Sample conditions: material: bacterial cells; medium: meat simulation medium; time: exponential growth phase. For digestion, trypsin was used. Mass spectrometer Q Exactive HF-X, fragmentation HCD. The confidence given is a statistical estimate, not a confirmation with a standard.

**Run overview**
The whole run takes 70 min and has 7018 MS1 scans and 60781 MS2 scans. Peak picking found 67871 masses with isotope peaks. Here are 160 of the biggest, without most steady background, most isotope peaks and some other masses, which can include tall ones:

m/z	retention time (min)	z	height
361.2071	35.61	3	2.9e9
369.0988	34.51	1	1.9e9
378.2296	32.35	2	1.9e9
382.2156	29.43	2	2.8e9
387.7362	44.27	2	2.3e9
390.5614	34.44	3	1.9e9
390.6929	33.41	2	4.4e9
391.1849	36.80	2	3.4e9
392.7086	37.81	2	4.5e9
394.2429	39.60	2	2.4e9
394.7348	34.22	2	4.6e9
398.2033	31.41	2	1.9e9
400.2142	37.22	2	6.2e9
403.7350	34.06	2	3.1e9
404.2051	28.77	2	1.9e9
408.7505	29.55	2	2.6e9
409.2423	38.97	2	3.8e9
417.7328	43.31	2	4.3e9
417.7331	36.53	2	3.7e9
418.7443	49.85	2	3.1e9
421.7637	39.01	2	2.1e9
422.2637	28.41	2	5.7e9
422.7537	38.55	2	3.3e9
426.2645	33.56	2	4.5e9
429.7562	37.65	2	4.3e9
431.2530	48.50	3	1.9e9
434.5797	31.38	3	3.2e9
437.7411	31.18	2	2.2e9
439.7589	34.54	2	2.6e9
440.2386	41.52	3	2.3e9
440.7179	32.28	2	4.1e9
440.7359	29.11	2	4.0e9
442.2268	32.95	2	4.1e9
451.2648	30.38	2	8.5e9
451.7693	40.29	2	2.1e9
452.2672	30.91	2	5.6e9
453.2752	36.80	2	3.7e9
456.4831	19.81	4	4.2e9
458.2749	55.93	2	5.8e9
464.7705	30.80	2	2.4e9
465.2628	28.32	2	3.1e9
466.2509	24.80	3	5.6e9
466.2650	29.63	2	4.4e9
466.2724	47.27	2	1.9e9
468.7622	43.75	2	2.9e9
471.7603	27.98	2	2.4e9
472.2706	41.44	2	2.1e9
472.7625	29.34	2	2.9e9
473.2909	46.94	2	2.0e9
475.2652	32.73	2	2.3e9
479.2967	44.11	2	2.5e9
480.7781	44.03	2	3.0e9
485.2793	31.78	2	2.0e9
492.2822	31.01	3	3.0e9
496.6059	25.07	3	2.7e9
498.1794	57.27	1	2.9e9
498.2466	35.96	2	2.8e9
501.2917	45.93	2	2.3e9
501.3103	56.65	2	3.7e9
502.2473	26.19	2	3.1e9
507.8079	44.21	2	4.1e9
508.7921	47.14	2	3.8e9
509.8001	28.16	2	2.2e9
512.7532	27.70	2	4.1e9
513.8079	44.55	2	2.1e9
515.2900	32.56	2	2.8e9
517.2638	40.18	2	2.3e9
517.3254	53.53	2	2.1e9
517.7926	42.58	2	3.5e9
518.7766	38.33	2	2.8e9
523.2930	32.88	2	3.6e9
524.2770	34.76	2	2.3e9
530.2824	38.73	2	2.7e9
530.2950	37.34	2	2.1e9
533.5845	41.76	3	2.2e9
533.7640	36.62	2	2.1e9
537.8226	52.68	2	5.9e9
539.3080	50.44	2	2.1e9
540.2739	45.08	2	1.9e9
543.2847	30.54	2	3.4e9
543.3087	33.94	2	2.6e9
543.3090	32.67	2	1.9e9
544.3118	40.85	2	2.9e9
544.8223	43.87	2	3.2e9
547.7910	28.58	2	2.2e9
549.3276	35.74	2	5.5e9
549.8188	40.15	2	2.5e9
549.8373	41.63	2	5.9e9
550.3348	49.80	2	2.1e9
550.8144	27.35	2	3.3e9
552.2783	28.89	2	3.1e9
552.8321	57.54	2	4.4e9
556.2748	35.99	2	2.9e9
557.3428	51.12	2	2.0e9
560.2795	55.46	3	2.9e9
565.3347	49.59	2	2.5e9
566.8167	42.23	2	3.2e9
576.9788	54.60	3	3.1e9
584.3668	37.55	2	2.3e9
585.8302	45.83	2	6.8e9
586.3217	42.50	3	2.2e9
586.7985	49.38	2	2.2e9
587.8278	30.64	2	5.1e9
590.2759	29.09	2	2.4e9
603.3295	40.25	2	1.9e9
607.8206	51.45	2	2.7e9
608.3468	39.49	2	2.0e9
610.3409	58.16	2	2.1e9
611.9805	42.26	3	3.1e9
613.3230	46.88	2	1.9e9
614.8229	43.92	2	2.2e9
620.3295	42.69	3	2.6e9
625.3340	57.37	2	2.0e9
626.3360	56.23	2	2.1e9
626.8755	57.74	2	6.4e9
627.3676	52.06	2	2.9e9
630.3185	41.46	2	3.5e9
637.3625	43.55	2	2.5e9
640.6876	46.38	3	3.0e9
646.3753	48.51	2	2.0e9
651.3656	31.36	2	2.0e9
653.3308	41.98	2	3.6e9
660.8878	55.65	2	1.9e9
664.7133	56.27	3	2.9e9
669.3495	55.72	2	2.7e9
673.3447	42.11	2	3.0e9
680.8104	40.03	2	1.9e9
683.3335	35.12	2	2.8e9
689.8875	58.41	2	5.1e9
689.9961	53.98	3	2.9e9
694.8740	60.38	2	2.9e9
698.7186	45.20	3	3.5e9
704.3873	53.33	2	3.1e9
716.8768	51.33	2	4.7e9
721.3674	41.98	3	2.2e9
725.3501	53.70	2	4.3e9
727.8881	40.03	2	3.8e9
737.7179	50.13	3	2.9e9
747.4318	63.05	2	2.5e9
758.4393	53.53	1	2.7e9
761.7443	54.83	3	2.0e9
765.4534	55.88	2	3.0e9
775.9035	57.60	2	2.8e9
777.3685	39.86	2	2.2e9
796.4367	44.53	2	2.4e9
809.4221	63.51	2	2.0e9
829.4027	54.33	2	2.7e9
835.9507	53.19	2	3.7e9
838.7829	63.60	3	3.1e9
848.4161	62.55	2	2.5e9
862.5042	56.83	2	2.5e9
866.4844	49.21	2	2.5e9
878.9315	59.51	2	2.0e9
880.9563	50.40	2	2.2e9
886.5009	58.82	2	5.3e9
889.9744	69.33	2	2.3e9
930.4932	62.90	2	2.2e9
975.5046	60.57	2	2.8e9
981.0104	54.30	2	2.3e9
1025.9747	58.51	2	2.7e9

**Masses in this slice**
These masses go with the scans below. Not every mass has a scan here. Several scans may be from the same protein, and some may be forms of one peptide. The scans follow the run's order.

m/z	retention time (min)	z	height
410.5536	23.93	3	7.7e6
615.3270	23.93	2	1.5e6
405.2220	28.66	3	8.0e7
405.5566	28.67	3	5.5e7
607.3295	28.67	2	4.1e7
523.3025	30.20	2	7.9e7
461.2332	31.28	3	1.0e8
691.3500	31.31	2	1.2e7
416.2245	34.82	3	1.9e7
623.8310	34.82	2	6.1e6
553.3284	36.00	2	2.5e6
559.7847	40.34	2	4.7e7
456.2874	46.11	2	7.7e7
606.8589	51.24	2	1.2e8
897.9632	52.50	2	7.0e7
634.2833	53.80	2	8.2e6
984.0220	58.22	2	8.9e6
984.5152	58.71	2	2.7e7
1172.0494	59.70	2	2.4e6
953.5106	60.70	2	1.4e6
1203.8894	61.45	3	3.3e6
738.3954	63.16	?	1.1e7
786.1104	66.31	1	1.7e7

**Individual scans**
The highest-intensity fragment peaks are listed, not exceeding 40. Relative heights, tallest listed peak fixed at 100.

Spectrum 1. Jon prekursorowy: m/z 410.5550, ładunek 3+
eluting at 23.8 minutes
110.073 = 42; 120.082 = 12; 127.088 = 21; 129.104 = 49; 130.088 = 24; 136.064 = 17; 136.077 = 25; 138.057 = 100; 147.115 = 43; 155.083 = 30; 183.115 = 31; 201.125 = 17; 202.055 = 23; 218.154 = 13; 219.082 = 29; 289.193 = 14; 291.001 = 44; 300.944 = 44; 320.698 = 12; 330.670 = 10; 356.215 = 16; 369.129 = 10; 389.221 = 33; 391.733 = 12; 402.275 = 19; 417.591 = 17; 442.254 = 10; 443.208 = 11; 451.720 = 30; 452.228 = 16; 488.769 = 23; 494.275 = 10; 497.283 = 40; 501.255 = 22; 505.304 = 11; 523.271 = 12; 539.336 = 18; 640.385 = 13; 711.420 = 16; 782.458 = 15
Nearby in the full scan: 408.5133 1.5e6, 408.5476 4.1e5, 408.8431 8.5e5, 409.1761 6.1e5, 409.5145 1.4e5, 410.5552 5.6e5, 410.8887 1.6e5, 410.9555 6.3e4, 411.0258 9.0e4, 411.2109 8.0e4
Peak identities:
y1-18: 129.104
y1: 147.115
H immonium: 110.073
y10-18^2: 497.283
precursor-64^3: 389.221
b2-64: 155.083
b2: 219.082
y1-17: 130.088
y4: 402.275
y5: 539.336
y2-17: 201.125
y7: 711.420
y7^2: 356.215
y8: 782.458
y3: 289.193
y6: 640.385
y2: 218.154
y6^2: 320.698
y8^2: 391.733
y9^2: 442.254
Putative IDs:
* AM(+15.99)QTAATHLAAK: firm
Source protein: 2-oxoisovalerate dehydrogenase subunit alpha (KII88_07220, A0AB35G166)

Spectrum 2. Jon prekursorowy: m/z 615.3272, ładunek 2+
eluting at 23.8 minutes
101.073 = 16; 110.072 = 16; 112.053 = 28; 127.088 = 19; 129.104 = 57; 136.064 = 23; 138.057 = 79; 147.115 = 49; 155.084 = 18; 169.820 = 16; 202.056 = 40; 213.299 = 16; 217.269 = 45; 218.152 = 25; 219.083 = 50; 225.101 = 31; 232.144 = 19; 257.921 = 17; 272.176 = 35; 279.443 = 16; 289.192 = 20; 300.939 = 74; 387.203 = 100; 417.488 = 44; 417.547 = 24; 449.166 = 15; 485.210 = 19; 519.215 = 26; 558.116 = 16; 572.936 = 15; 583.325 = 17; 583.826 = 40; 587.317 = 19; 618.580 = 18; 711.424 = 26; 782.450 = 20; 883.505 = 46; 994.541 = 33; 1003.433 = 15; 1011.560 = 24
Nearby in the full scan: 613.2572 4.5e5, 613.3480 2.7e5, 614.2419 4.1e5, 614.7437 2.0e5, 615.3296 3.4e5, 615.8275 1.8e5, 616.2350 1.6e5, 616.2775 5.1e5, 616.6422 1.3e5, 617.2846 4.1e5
Same neutral mass as scan 1, at another charge and at about the same time. The peaks in common include scan 1's b2, y1, y2, y3, y7 and y8.
Peak identities:
y1-18: 129.104
b2: 219.083
y1: 147.115
y9: 883.505
y10-17: 994.541
y7: 711.424
b5: 519.215
y2: 218.152
y10: 1011.560
y8: 782.450
y3: 289.192
b2-64: 155.084
precursor-64^2: 583.325
H immonium: 110.072
Q immonium: 101.073
Putative IDs:
* AM(+15.99)QTAATHLAAK: firm
Source protein: 2-oxoisovalerate dehydrogenase subunit alpha (KII88_07220, A0AB35G166)

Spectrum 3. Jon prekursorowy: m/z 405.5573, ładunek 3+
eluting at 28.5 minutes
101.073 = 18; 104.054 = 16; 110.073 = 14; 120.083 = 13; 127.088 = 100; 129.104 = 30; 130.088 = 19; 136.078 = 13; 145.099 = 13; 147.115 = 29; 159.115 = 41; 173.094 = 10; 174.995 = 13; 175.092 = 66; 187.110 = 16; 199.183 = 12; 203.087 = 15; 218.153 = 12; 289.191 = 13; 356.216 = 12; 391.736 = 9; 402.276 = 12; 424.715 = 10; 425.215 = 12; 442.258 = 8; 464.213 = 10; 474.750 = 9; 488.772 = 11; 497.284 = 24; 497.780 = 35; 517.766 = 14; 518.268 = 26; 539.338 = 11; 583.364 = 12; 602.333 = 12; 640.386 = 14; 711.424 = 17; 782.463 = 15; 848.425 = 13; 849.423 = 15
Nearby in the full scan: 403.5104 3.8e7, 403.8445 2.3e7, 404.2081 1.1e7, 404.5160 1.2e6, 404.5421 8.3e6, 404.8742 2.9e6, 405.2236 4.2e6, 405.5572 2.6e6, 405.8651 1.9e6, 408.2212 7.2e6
Peak identities:
a2: 175.092
y10-17^2: 497.780
y1-18: 129.104
y1: 147.115
y10-18^2: 497.284
y1-17: 130.088
Q immonium: 101.073
y7: 711.424
M immonium: 104.054
y8: 782.463
b2: 203.087
H immonium: 110.073
y6: 640.386
y3^2: 145.099
y3: 289.191
y4: 402.276
y2: 218.153
y7^2: 356.216
y5: 539.338
int. TA: 173.094
y8^2: 391.736
y9^2: 442.258
Putative IDs:
* AMQTAATHLAAK selected as M+1: firm
Source protein: 2-oxoisovalerate dehydrogenase subunit alpha (KII88_07220, A0AB35G166)

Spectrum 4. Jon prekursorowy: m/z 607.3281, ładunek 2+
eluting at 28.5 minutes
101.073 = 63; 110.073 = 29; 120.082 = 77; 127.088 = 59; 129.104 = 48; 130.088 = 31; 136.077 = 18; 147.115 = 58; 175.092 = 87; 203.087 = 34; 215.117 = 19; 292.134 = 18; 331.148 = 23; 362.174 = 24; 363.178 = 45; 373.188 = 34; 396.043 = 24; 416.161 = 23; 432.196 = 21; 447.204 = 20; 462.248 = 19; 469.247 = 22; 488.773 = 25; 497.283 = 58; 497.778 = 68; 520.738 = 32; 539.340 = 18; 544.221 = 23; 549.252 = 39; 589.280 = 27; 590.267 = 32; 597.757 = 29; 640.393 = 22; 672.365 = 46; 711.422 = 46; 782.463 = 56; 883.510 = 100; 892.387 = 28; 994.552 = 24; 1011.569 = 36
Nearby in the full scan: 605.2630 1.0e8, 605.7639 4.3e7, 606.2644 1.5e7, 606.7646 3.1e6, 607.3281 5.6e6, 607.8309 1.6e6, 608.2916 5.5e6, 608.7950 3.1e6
Against scan 2, the neutral mass is about 16.00 Da lighter. Shared peaks include that scan's y1, y7, y8, y9 and y10. Moved by the same mass: scan 2's b2 to 203.087.
Peak identities:
y9: 883.510
a2: 175.092
y10-17^2: 497.778
Q immonium: 101.073
y10-18^2: 497.283
y1: 147.115
y8: 782.463
y1-18: 129.104
y7: 711.422
y10: 1011.569
b2: 203.087
y1-17: 130.088
H immonium: 110.073
y10-17: 994.552
b3: 331.148
b4: 432.196
y5: 539.340
Putative IDs:
* AMQTAATHLAAK: firm
Source protein: 2-oxoisovalerate dehydrogenase subunit alpha (KII88_07220, A0AB35G166)

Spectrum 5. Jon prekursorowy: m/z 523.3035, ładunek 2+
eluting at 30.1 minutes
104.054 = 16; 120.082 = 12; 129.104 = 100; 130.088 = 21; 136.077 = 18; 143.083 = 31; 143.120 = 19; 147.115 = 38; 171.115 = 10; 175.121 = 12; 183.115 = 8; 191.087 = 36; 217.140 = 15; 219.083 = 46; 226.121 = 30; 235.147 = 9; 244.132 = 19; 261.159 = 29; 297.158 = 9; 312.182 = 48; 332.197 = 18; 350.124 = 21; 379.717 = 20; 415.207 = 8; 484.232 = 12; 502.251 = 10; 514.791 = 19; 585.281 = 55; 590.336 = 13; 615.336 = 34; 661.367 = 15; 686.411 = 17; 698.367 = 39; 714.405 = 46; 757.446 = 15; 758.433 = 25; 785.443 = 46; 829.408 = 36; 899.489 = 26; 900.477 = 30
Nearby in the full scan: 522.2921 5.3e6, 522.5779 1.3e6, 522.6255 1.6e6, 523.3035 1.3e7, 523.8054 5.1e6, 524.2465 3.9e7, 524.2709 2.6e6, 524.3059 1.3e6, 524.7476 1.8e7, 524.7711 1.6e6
Peak identities:
y1-18: 129.104
b6: 714.405
b7: 785.443
y1: 147.115
b5: 615.336
y2: 261.159
b8: 899.489
y1-17: 130.088
precursor-17^2: 514.791
y2-17: 244.132
y3: 332.197
a6: 686.411
M immonium: 104.054
a7: 757.446
b4: 502.251
Putative IDs:
* MRDVIVANK: firm
Source protein: 2-oxoisovalerate dehydrogenase subunit alpha (KII88_07220, A0AB35G166)
Probable second peptide in the scan: SMMITGDHR/2 at m/z 524.25, with y1 175.121, b2 219.083, y2 312.182, b3 350.124, y4 484.232, y5 585.281, y6 698.367, y7 829.408

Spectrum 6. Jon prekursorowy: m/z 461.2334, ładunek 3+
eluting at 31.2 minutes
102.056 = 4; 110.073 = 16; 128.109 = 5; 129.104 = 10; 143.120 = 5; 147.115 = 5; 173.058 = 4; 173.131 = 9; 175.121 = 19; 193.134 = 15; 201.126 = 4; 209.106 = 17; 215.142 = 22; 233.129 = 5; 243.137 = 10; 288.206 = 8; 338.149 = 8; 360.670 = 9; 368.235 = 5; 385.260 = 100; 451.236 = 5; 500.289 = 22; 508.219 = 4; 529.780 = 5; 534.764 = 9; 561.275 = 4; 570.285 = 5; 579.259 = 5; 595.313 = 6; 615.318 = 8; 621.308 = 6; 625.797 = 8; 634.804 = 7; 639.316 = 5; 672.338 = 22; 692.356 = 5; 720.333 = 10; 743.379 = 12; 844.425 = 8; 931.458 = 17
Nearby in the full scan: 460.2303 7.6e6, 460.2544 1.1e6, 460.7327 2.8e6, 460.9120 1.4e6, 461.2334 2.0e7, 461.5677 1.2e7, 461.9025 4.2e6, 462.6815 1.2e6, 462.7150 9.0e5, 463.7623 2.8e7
Peak identities:
y3: 385.260
a2: 215.142
y4: 500.289
y6: 672.338
y1: 175.121
int. AH: 209.106
y9: 931.458
H immonium: 110.073
y3^2: 193.134
y7: 743.379
b2: 243.137
y10^2: 534.764
int. EAH: 338.149
y5: 615.318
y8: 844.425
y2: 288.206
y12-18^2: 625.797
y12^2: 634.804
b6-18: 621.308
y3-17: 368.235
y11^2: 570.285
b4: 451.236
b6: 639.316
int. GD: 173.058
E immonium: 102.056
y11-18^2: 561.275
Putative IDs:
* LEAHSTAGDDPLR: firm
Source protein: 2-oxoisovalerate dehydrogenase subunit alpha (KII88_07220, A0AB35G166)

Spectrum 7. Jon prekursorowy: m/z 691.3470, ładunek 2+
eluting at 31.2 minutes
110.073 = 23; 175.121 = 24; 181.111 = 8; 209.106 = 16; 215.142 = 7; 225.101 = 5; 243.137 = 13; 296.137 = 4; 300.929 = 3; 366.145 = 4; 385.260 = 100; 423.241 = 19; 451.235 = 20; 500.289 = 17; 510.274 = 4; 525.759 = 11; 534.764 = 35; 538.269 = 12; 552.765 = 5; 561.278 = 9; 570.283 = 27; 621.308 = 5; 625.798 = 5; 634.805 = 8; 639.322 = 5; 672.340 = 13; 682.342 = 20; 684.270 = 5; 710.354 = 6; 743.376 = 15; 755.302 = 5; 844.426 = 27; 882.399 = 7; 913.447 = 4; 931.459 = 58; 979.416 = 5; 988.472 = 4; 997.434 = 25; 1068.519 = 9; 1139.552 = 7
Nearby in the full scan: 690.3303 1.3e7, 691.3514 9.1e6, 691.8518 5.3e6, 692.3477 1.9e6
Same neutral mass as scan 6, at another charge and at about the same time. The peaks in common include scan 6's y4, y6, y7, y8, y9, y10^2, y11^2 and y12^2.
Peak identities:
y3: 385.260
y9: 931.459
y10^2: 534.764
y8: 844.426
y11^2: 570.283
b10: 997.434
y1: 175.121
H immonium: 110.073
precursor-18^2: 682.342
b4: 451.235
a4: 423.241
y4: 500.289
int. AH: 209.106
y7: 743.376
y6: 672.340
b2: 243.137
b5: 538.269
y10-18^2: 525.759
y11-18^2: 561.278
y10: 1068.519
y12^2: 634.805
int. AH-28: 181.111
a2: 215.142
y11: 1139.552
b9: 882.399
b7: 710.354
b10-18: 979.416
b6: 639.322
int. HS: 225.101
y12-18^2: 625.798
b6-18: 621.308
a5: 510.274
int. AHS: 296.137
y9-18: 913.447
Putative IDs:
* LEAHSTAGDDPLR: firm
Source protein: 2-oxoisovalerate dehydrogenase subunit alpha (KII88_07220, A0AB35G166)

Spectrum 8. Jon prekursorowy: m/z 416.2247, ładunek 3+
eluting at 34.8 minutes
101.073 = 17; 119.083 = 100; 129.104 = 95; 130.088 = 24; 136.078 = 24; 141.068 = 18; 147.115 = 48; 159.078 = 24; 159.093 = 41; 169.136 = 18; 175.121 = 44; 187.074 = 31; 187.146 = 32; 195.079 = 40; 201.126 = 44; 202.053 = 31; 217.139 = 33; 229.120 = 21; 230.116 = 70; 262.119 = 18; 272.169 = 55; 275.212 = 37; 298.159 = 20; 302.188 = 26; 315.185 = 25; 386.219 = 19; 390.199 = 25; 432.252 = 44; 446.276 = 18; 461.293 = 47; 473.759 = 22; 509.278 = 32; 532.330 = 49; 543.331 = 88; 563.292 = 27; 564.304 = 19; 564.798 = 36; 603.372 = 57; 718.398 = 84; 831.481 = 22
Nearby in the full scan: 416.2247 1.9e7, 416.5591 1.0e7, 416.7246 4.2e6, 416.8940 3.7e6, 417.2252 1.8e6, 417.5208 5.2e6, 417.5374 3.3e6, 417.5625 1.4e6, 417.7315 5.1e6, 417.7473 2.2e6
Peak identities:
y1-18: 129.104
y6: 718.398
b2: 230.116
y5: 603.372
y4: 532.330
y1: 147.115
y3: 461.293
int. DI-28: 201.126
W immonium: 159.093
y2: 275.212
y10-17^2: 564.798
y9^2: 509.278
int. AD: 187.074
y5^2: 302.188
int. WK: 315.185
y1-17: 130.088
int. AD-28: 159.078
y8^2: 473.759
y7: 831.481
int. DI: 229.120
y10-18^2: 564.304
Q immonium: 101.073
Putative IDs:
* TQADIDAAWKK: firm
Source protein: 2-oxoisovalerate dehydrogenase subunit alpha (KII88_07220, A0AB35G166)

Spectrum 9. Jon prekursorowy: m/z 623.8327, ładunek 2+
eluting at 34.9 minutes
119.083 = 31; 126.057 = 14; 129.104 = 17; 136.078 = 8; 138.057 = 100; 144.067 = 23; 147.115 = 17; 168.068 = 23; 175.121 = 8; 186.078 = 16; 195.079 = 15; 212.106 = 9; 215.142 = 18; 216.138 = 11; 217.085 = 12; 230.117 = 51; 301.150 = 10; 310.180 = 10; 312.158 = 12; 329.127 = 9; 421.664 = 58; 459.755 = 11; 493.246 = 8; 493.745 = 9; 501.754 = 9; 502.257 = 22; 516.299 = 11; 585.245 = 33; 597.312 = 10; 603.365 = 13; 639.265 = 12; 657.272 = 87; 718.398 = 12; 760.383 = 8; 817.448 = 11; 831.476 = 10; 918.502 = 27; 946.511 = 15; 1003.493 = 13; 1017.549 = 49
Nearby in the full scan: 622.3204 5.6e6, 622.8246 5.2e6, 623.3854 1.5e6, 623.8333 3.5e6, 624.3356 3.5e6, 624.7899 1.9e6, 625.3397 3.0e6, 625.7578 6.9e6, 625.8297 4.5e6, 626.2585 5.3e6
Same neutral mass as scan 8, in a different charge state and at about the same time. Recurring here: that scan's b2, y1, y5, y6 and y7.
Peak identities:
b2: 230.117
y9: 1017.549
y1: 147.115
y1-18: 129.104
y8: 946.511
y5: 603.365
y6: 718.398
y7: 831.476
b2-18: 212.106
Putative IDs:
* TQADIDAAWKK: firm
Source protein: 2-oxoisovalerate dehydrogenase subunit alpha (KII88_07220, A0AB35G166)

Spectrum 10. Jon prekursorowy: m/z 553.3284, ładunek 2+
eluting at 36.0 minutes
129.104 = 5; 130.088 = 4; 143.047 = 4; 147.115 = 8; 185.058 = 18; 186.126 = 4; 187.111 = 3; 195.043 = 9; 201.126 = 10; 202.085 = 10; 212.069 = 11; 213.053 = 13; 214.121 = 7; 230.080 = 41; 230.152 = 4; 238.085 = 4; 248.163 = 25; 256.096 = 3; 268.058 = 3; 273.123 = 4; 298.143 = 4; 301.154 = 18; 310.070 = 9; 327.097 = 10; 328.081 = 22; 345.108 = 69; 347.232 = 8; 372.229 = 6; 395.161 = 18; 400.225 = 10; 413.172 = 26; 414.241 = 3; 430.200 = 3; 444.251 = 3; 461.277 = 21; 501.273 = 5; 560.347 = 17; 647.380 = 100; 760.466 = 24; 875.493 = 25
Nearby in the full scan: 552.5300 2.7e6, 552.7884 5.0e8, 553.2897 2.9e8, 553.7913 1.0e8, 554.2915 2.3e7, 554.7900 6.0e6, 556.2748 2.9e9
Peak identities: none made
Putative IDs: unknown

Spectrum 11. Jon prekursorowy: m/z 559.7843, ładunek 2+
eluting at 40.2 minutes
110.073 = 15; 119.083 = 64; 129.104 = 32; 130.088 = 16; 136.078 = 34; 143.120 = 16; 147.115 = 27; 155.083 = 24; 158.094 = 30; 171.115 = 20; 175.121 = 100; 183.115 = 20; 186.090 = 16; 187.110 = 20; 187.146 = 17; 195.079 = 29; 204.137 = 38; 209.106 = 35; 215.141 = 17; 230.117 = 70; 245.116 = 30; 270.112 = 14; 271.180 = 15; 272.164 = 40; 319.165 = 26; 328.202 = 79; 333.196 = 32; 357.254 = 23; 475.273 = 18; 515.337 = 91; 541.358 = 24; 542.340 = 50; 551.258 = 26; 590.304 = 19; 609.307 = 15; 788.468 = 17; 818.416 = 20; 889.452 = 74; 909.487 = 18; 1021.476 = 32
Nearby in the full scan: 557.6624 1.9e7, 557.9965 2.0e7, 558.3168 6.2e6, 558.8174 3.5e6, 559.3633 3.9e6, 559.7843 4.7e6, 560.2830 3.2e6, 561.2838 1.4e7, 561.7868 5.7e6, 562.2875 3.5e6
Compared with scan 9, the neutral mass is about 128.10 Da lighter. The peaks in common include that scan's b2 and y1. Moved by the same mass: scan 9's y5 to 475.273 (y4 here), y6 to 590.304 (y5 here), y8 to 818.416 (y7 here), y9 to 889.452 (y8 here).
Peak identities:
y8: 889.452
b2: 230.117
y1-18: 129.104
y2: 333.196
y1: 147.115
y7: 818.416
y5: 590.304
y4: 475.273
y1-17: 130.088
Putative IDs:
* TQADIDAAWK: firm
Source protein: 2-oxoisovalerate dehydrogenase subunit alpha (KII88_07220, A0AB35G166)

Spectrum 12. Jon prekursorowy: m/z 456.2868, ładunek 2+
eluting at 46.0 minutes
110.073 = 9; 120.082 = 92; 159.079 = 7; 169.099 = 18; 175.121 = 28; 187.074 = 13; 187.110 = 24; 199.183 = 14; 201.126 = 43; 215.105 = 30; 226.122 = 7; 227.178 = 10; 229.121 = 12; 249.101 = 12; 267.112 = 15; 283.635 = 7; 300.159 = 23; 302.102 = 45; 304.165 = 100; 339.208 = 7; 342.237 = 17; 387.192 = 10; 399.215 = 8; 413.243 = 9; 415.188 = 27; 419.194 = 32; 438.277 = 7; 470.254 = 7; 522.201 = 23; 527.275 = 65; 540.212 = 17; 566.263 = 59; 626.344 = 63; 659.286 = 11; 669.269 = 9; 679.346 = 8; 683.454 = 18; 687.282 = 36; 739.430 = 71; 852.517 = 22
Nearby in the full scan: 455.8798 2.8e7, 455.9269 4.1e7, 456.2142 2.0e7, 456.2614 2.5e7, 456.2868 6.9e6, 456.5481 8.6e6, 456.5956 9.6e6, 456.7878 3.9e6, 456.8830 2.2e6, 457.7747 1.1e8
Peak identities:
a2: 201.126
y6: 683.454
b2: 229.121
Putative IDs:
* DIPQIVVK: tentative
Source protein: 2-oxoisovalerate dehydrogenase subunit alpha (KII88_07220, A0AB35G166), if the peptide is right

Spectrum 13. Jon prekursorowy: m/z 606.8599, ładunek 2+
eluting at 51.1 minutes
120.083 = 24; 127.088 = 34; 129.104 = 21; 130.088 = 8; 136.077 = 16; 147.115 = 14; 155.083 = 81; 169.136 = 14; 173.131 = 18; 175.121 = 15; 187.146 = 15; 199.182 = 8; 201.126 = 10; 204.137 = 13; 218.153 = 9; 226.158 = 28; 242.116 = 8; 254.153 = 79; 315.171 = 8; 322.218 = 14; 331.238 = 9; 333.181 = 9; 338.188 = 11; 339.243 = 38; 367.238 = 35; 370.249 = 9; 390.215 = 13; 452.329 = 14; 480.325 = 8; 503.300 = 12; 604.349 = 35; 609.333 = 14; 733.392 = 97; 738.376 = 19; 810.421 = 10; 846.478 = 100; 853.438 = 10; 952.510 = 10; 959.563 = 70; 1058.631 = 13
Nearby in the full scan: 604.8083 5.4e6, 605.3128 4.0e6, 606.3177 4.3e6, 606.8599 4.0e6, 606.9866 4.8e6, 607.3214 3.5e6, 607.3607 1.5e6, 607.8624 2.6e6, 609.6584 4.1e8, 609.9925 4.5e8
Peak identities:
y7: 846.478
y6: 733.392
b2: 155.083
b3: 254.153
y8: 959.563
a4: 339.243
y5: 604.349
b4: 367.238
a2: 127.088
a3: 226.158
y1: 175.121
a5: 452.329
y9: 1058.631
y3: 390.215
y4: 503.300
b5: 480.325
Putative IDs:
* GPVLIETLTNR: firm
Source protein: 2-oxoisovalerate dehydrogenase subunit alpha (KII88_07220, A0AB35G166)

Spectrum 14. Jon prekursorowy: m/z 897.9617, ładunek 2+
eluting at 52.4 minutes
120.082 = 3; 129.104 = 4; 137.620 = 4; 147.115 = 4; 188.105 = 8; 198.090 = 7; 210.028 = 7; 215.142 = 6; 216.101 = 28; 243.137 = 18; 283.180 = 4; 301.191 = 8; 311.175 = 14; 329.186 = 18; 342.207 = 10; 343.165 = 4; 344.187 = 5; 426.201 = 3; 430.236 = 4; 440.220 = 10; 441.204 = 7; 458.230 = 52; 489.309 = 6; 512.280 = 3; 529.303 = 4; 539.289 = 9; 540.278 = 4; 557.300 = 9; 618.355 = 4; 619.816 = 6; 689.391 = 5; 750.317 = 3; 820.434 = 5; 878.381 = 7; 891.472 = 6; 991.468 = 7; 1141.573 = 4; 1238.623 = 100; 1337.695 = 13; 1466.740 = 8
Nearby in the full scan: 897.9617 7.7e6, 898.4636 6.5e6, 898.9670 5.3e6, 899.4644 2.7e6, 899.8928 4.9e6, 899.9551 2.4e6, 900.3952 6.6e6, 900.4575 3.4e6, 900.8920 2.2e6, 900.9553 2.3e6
Peak identities:
y11: 1238.623
b4: 458.230
b2: 216.101
b3: 329.186
int. LE: 243.137
b3-18: 311.175
y12: 1337.695
b4-18: 440.220
int. LEV: 342.207
b5-18: 539.289
b5: 557.300
a3: 301.191
a2: 188.105
y13: 1466.740
b4-17: 441.204
b2-18: 198.090
y8: 891.472
y11^2: 619.816
int. TL: 215.142
y4: 489.309
int. TLE: 344.187
y6: 689.391
y7: 820.434
b5-17: 540.278
y10: 1141.573
y5: 618.355
y1-18: 129.104
a4: 430.236
a5: 529.303
y1: 147.115
Putative IDs:
* NTLEVPSYAMAEQITK: firm
Source protein: 2-oxoisovalerate dehydrogenase subunit alpha (KII88_07220, A0AB35G166)

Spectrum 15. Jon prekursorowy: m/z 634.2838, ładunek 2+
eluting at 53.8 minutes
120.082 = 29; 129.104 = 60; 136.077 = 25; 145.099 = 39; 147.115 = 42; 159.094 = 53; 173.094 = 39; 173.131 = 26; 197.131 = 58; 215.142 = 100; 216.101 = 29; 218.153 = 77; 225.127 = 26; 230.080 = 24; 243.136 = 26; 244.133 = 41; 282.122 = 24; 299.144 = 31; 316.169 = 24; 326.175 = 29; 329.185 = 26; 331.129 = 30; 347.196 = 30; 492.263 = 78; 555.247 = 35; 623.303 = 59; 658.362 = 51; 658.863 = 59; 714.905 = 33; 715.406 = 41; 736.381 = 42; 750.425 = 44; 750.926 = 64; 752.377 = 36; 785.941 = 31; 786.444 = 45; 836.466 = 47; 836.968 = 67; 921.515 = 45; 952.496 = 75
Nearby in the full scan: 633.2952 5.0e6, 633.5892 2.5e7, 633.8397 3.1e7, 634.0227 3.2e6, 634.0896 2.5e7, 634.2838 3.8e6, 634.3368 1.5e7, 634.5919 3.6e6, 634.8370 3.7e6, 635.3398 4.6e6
Peak identities:
y4: 492.263
y5: 623.303
W immonium: 159.094
y6: 736.381
Y immonium: 136.077
Putative IDs:
* N(+0.98)DDWLMPGYR: fair
Source protein: 2-oxoisovalerate dehydrogenase subunit alpha (KII88_07220, A0AB35G166), if the peptide is right

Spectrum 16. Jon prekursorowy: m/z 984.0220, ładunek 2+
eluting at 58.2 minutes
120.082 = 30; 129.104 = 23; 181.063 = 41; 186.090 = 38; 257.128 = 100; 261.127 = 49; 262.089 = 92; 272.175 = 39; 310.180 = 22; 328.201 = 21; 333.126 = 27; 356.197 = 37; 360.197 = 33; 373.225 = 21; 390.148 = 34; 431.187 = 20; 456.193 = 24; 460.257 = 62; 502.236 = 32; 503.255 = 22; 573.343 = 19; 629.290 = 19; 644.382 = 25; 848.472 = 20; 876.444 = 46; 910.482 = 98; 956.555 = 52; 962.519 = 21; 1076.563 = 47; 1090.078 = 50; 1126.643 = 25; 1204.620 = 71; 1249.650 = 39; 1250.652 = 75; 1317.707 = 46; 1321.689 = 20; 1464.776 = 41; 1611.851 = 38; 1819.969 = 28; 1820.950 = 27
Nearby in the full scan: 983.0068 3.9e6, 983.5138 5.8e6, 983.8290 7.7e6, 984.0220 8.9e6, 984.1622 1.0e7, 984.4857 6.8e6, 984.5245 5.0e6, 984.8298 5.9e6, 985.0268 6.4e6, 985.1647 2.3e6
Peak identities:
b3: 257.128
y11: 1204.620
y4: 460.257
y10: 1076.563
y12: 1317.707
y13: 1464.776
y2: 272.175
b2: 186.090
y14: 1611.851
b4: 356.197
F immonium: 120.082
y6: 644.382
y9: 962.519
a4: 328.201
y3: 373.225
y8: 848.472
y5: 573.343
Putative IDs:
* ANAVFFIQNNGFAISTPR: firm
Source protein: 2-oxoisovalerate dehydrogenase subunit alpha (KII88_07220, A0AB35G166)
Probable second peptide in the scan: NM(+15.99)AGFYAPYVPGWDTHGLPIEQQLTK/3 at m/z 983.82, with b2 262.089, b3 333.126, b4 390.148, y8 956.555, y16 1819.969

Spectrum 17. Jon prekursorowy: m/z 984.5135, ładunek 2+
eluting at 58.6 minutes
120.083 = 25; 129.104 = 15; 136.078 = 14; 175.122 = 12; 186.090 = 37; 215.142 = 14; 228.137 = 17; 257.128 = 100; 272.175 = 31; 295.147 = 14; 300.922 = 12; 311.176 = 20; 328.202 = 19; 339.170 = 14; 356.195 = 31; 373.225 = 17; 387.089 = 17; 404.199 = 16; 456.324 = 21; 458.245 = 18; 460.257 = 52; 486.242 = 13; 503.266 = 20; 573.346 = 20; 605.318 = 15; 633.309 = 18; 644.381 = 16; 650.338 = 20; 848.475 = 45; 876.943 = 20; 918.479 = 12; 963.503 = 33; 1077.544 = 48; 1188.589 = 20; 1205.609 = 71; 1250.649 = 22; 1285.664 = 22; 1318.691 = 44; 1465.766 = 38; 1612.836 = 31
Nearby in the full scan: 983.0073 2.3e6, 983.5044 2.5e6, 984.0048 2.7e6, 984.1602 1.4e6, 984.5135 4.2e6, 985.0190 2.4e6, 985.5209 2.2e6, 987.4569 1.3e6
Relative to scan 16, the neutral mass is about 0.98 Da heavier. Shared peaks include that scan's b3, b4, y2, y3, y4, y5, y6 and y8. Shifted by that mass: that scan's y9 to 963.503, y10 to 1077.544, y11 to 1205.609, y12 to 1318.691, y13 to 1465.766.
Peak identities:
b3: 257.128
y11: 1205.609
y4: 460.257
y10: 1077.544
y8: 848.475
y12: 1318.691
y13: 1465.766
b2: 186.090
y9: 963.503
b4: 356.195
y14: 1612.836
y2: 272.175
F immonium: 120.083
y11-17: 1188.589
b5: 503.266
b6: 650.338
y5: 573.346
a4: 328.202
b6-17: 633.309
y3: 373.225
y6: 644.381
b4-17: 339.170
int. FF: 295.147
b5-17: 486.242
y1: 175.122
Putative IDs:
* ANAVFFIQNN(+0.98)GFAISTPR: firm
Source protein: 2-oxoisovalerate dehydrogenase subunit alpha (KII88_07220, A0AB35G166)

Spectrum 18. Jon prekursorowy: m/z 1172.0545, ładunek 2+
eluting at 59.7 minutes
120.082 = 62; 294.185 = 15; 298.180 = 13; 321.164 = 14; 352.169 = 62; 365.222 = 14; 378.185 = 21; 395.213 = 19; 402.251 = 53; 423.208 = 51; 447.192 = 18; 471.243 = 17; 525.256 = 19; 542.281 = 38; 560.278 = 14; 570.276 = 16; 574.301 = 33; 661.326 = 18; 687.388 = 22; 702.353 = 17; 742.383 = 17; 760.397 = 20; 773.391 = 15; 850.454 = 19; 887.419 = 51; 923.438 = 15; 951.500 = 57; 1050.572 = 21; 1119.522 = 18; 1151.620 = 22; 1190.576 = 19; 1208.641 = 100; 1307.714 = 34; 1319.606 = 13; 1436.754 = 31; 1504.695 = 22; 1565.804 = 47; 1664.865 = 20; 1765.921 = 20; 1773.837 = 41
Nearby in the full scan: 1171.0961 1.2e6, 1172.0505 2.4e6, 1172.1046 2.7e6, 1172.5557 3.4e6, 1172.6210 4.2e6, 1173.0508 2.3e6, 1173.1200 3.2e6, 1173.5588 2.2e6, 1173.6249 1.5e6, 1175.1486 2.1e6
Peak identities:
b3: 352.169
F immonium: 120.082
int. GFFA: 423.208
y17^2: 887.419
y17: 1773.837
a5: 542.281
y14: 1504.695
y10: 1119.522
y6: 702.353
b5: 570.276
y2: 294.185
y7: 773.391
y3: 365.222
y12: 1319.606
Putative IDs:
* FGFFAPTAGQEASQMASSYAFK: good
Source protein: 2-oxoisovalerate dehydrogenase subunit alpha (KII88_07220, A0AB35G166)
Probable second peptide in the scan: FDTTLTVEEVGTVTYLGDGVAR/2 at m/z 1172.10, with y4 402.251, y6 574.301, y7 687.388, y8 850.454, y9 951.500, y10 1050.572, y11 1151.620, y12 1208.641, y13 1307.714, y14 1436.754, y15 1565.804, y16 1664.865, y17 1765.921

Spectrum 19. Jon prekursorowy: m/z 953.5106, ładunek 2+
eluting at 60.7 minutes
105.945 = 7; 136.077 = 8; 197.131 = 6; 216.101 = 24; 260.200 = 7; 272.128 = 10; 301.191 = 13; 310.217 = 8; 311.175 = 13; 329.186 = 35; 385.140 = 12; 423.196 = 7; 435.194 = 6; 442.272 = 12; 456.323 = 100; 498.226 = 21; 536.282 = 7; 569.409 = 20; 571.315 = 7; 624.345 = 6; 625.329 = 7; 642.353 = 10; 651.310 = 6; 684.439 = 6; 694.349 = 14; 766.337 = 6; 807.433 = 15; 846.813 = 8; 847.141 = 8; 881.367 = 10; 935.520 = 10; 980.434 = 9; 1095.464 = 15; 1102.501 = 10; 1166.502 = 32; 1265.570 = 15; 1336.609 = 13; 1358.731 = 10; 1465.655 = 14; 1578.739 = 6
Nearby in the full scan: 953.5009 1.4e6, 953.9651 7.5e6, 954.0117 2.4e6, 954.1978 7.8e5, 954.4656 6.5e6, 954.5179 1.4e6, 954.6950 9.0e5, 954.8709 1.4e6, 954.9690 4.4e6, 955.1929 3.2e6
Peak identities:
b3: 272.128
y12: 1358.731
Y immonium: 136.077
y2: 260.200
b4: 435.194
Putative IDs:
* EAAYITEVNALIDDQIK: good
Source protein: 2-oxoisovalerate dehydrogenase subunit alpha (KII88_07220, A0AB35G166)

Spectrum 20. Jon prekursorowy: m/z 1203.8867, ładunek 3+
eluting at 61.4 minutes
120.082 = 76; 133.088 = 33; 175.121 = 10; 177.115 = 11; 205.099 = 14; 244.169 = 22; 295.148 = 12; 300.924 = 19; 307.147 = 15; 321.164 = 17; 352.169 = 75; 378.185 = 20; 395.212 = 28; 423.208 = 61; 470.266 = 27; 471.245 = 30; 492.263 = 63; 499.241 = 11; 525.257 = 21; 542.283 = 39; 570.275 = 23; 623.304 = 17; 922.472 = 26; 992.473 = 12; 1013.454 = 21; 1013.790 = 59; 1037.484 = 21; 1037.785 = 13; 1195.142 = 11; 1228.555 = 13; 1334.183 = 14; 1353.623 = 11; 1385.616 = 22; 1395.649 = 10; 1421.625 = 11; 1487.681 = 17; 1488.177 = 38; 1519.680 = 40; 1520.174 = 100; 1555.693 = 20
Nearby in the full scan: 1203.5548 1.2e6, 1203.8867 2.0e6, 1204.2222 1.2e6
Peak identities:
y27^2 M+1: 1520.174
F immonium: 120.082
b3: 352.169
y4: 492.263
int. GFFA: 423.208
y27^2: 1519.680
a5: 542.283
y27-64^2 M+1: 1488.177
a4: 471.245
y3: 395.212
y7: 922.472
b5: 570.275
y8: 1037.484
y3-17: 378.185
y27-64^2: 1487.681
y5: 623.304
y2-17: 321.164
b2: 205.099
b23^2: 1228.555
b4: 499.241
y1: 175.121
y11: 1395.649
Putative IDs:
* FGFFAPTAGQEASQM(+15.99)ASSYAFKN(+0.98)DDWLMPGYR selected as M+2: good
Source protein: 2-oxoisovalerate dehydrogenase subunit alpha (KII88_07220, A0AB35G166)

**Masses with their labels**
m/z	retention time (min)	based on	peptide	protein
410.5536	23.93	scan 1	AM(+15.99)QTAATHLAAK	2-oxoisovalerate dehydrogenase subunit alpha (A0AB35G166)
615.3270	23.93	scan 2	AM(+15.99)QTAATHLAAK	2-oxoisovalerate dehydrogenase subunit alpha (A0AB35G166)
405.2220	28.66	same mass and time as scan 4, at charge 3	AMQTAATHLAAK	2-oxoisovalerate dehydrogenase subunit alpha (A0AB35G166)
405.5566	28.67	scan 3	AMQTAATHLAAK selected as M+1	2-oxoisovalerate dehydrogenase subunit alpha (A0AB35G166)
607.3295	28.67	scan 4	AMQTAATHLAAK	2-oxoisovalerate dehydrogenase subunit alpha (A0AB35G166)
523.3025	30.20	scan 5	MRDVIVANK	2-oxoisovalerate dehydrogenase subunit alpha (A0AB35G166)
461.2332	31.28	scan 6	LEAHSTAGDDPLR	2-oxoisovalerate dehydrogenase subunit alpha (A0AB35G166)
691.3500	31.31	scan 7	LEAHSTAGDDPLR	2-oxoisovalerate dehydrogenase subunit alpha (A0AB35G166)
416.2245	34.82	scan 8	TQADIDAAWKK	2-oxoisovalerate dehydrogenase subunit alpha (A0AB35G166)
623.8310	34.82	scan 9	TQADIDAAWKK	2-oxoisovalerate dehydrogenase subunit alpha (A0AB35G166)
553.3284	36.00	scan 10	unassigned	-
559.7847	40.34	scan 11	TQADIDAAWK	2-oxoisovalerate dehydrogenase subunit alpha (A0AB35G166)
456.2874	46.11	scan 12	DIPQIVVK (uncertain)	2-oxoisovalerate dehydrogenase subunit alpha (A0AB35G166), if the peptide is right
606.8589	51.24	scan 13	GPVLIETLTNR	2-oxoisovalerate dehydrogenase subunit alpha (A0AB35G166)
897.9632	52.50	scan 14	NTLEVPSYAMAEQITK	2-oxoisovalerate dehydrogenase subunit alpha (A0AB35G166)
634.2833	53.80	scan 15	N(+0.98)DDWLMPGYR (uncertain)	2-oxoisovalerate dehydrogenase subunit alpha (A0AB35G166), if the peptide is right
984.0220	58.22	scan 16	ANAVFFIQNNGFAISTPR	2-oxoisovalerate dehydrogenase subunit alpha (A0AB35G166)
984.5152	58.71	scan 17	ANAVFFIQNN(+0.98)GFAISTPR	2-oxoisovalerate dehydrogenase subunit alpha (A0AB35G166)
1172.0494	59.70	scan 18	FGFFAPTAGQEASQMASSYAFK	2-oxoisovalerate dehydrogenase subunit alpha (A0AB35G166)
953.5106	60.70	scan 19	EAAYITEVNALIDDQIK	2-oxoisovalerate dehydrogenase subunit alpha (A0AB35G166)
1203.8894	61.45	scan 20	FGFFAPTAGQEASQM(+15.99)ASSYAFKN(+0.98)DDWLMPGYR selected as M+2	2-oxoisovalerate dehydrogenase subunit alpha (A0AB35G166)
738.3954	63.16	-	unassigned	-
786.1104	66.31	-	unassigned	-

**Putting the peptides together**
- Scans 1, 2, 3, 4, 5, 6, 7, 8, 9, 11, 13, 14, 16, 17, 18, 19 and 20: 11 peptides of 2-oxoisovalerate dehydrogenase subunit alpha (KII88_07220, A0AB35G166). These scans cover residues 1-9, 79-110, 204-233, 268-291, 294-304, 325-341 and 357-372 of its 378 residues. Scans 12 and 15 may belong here too.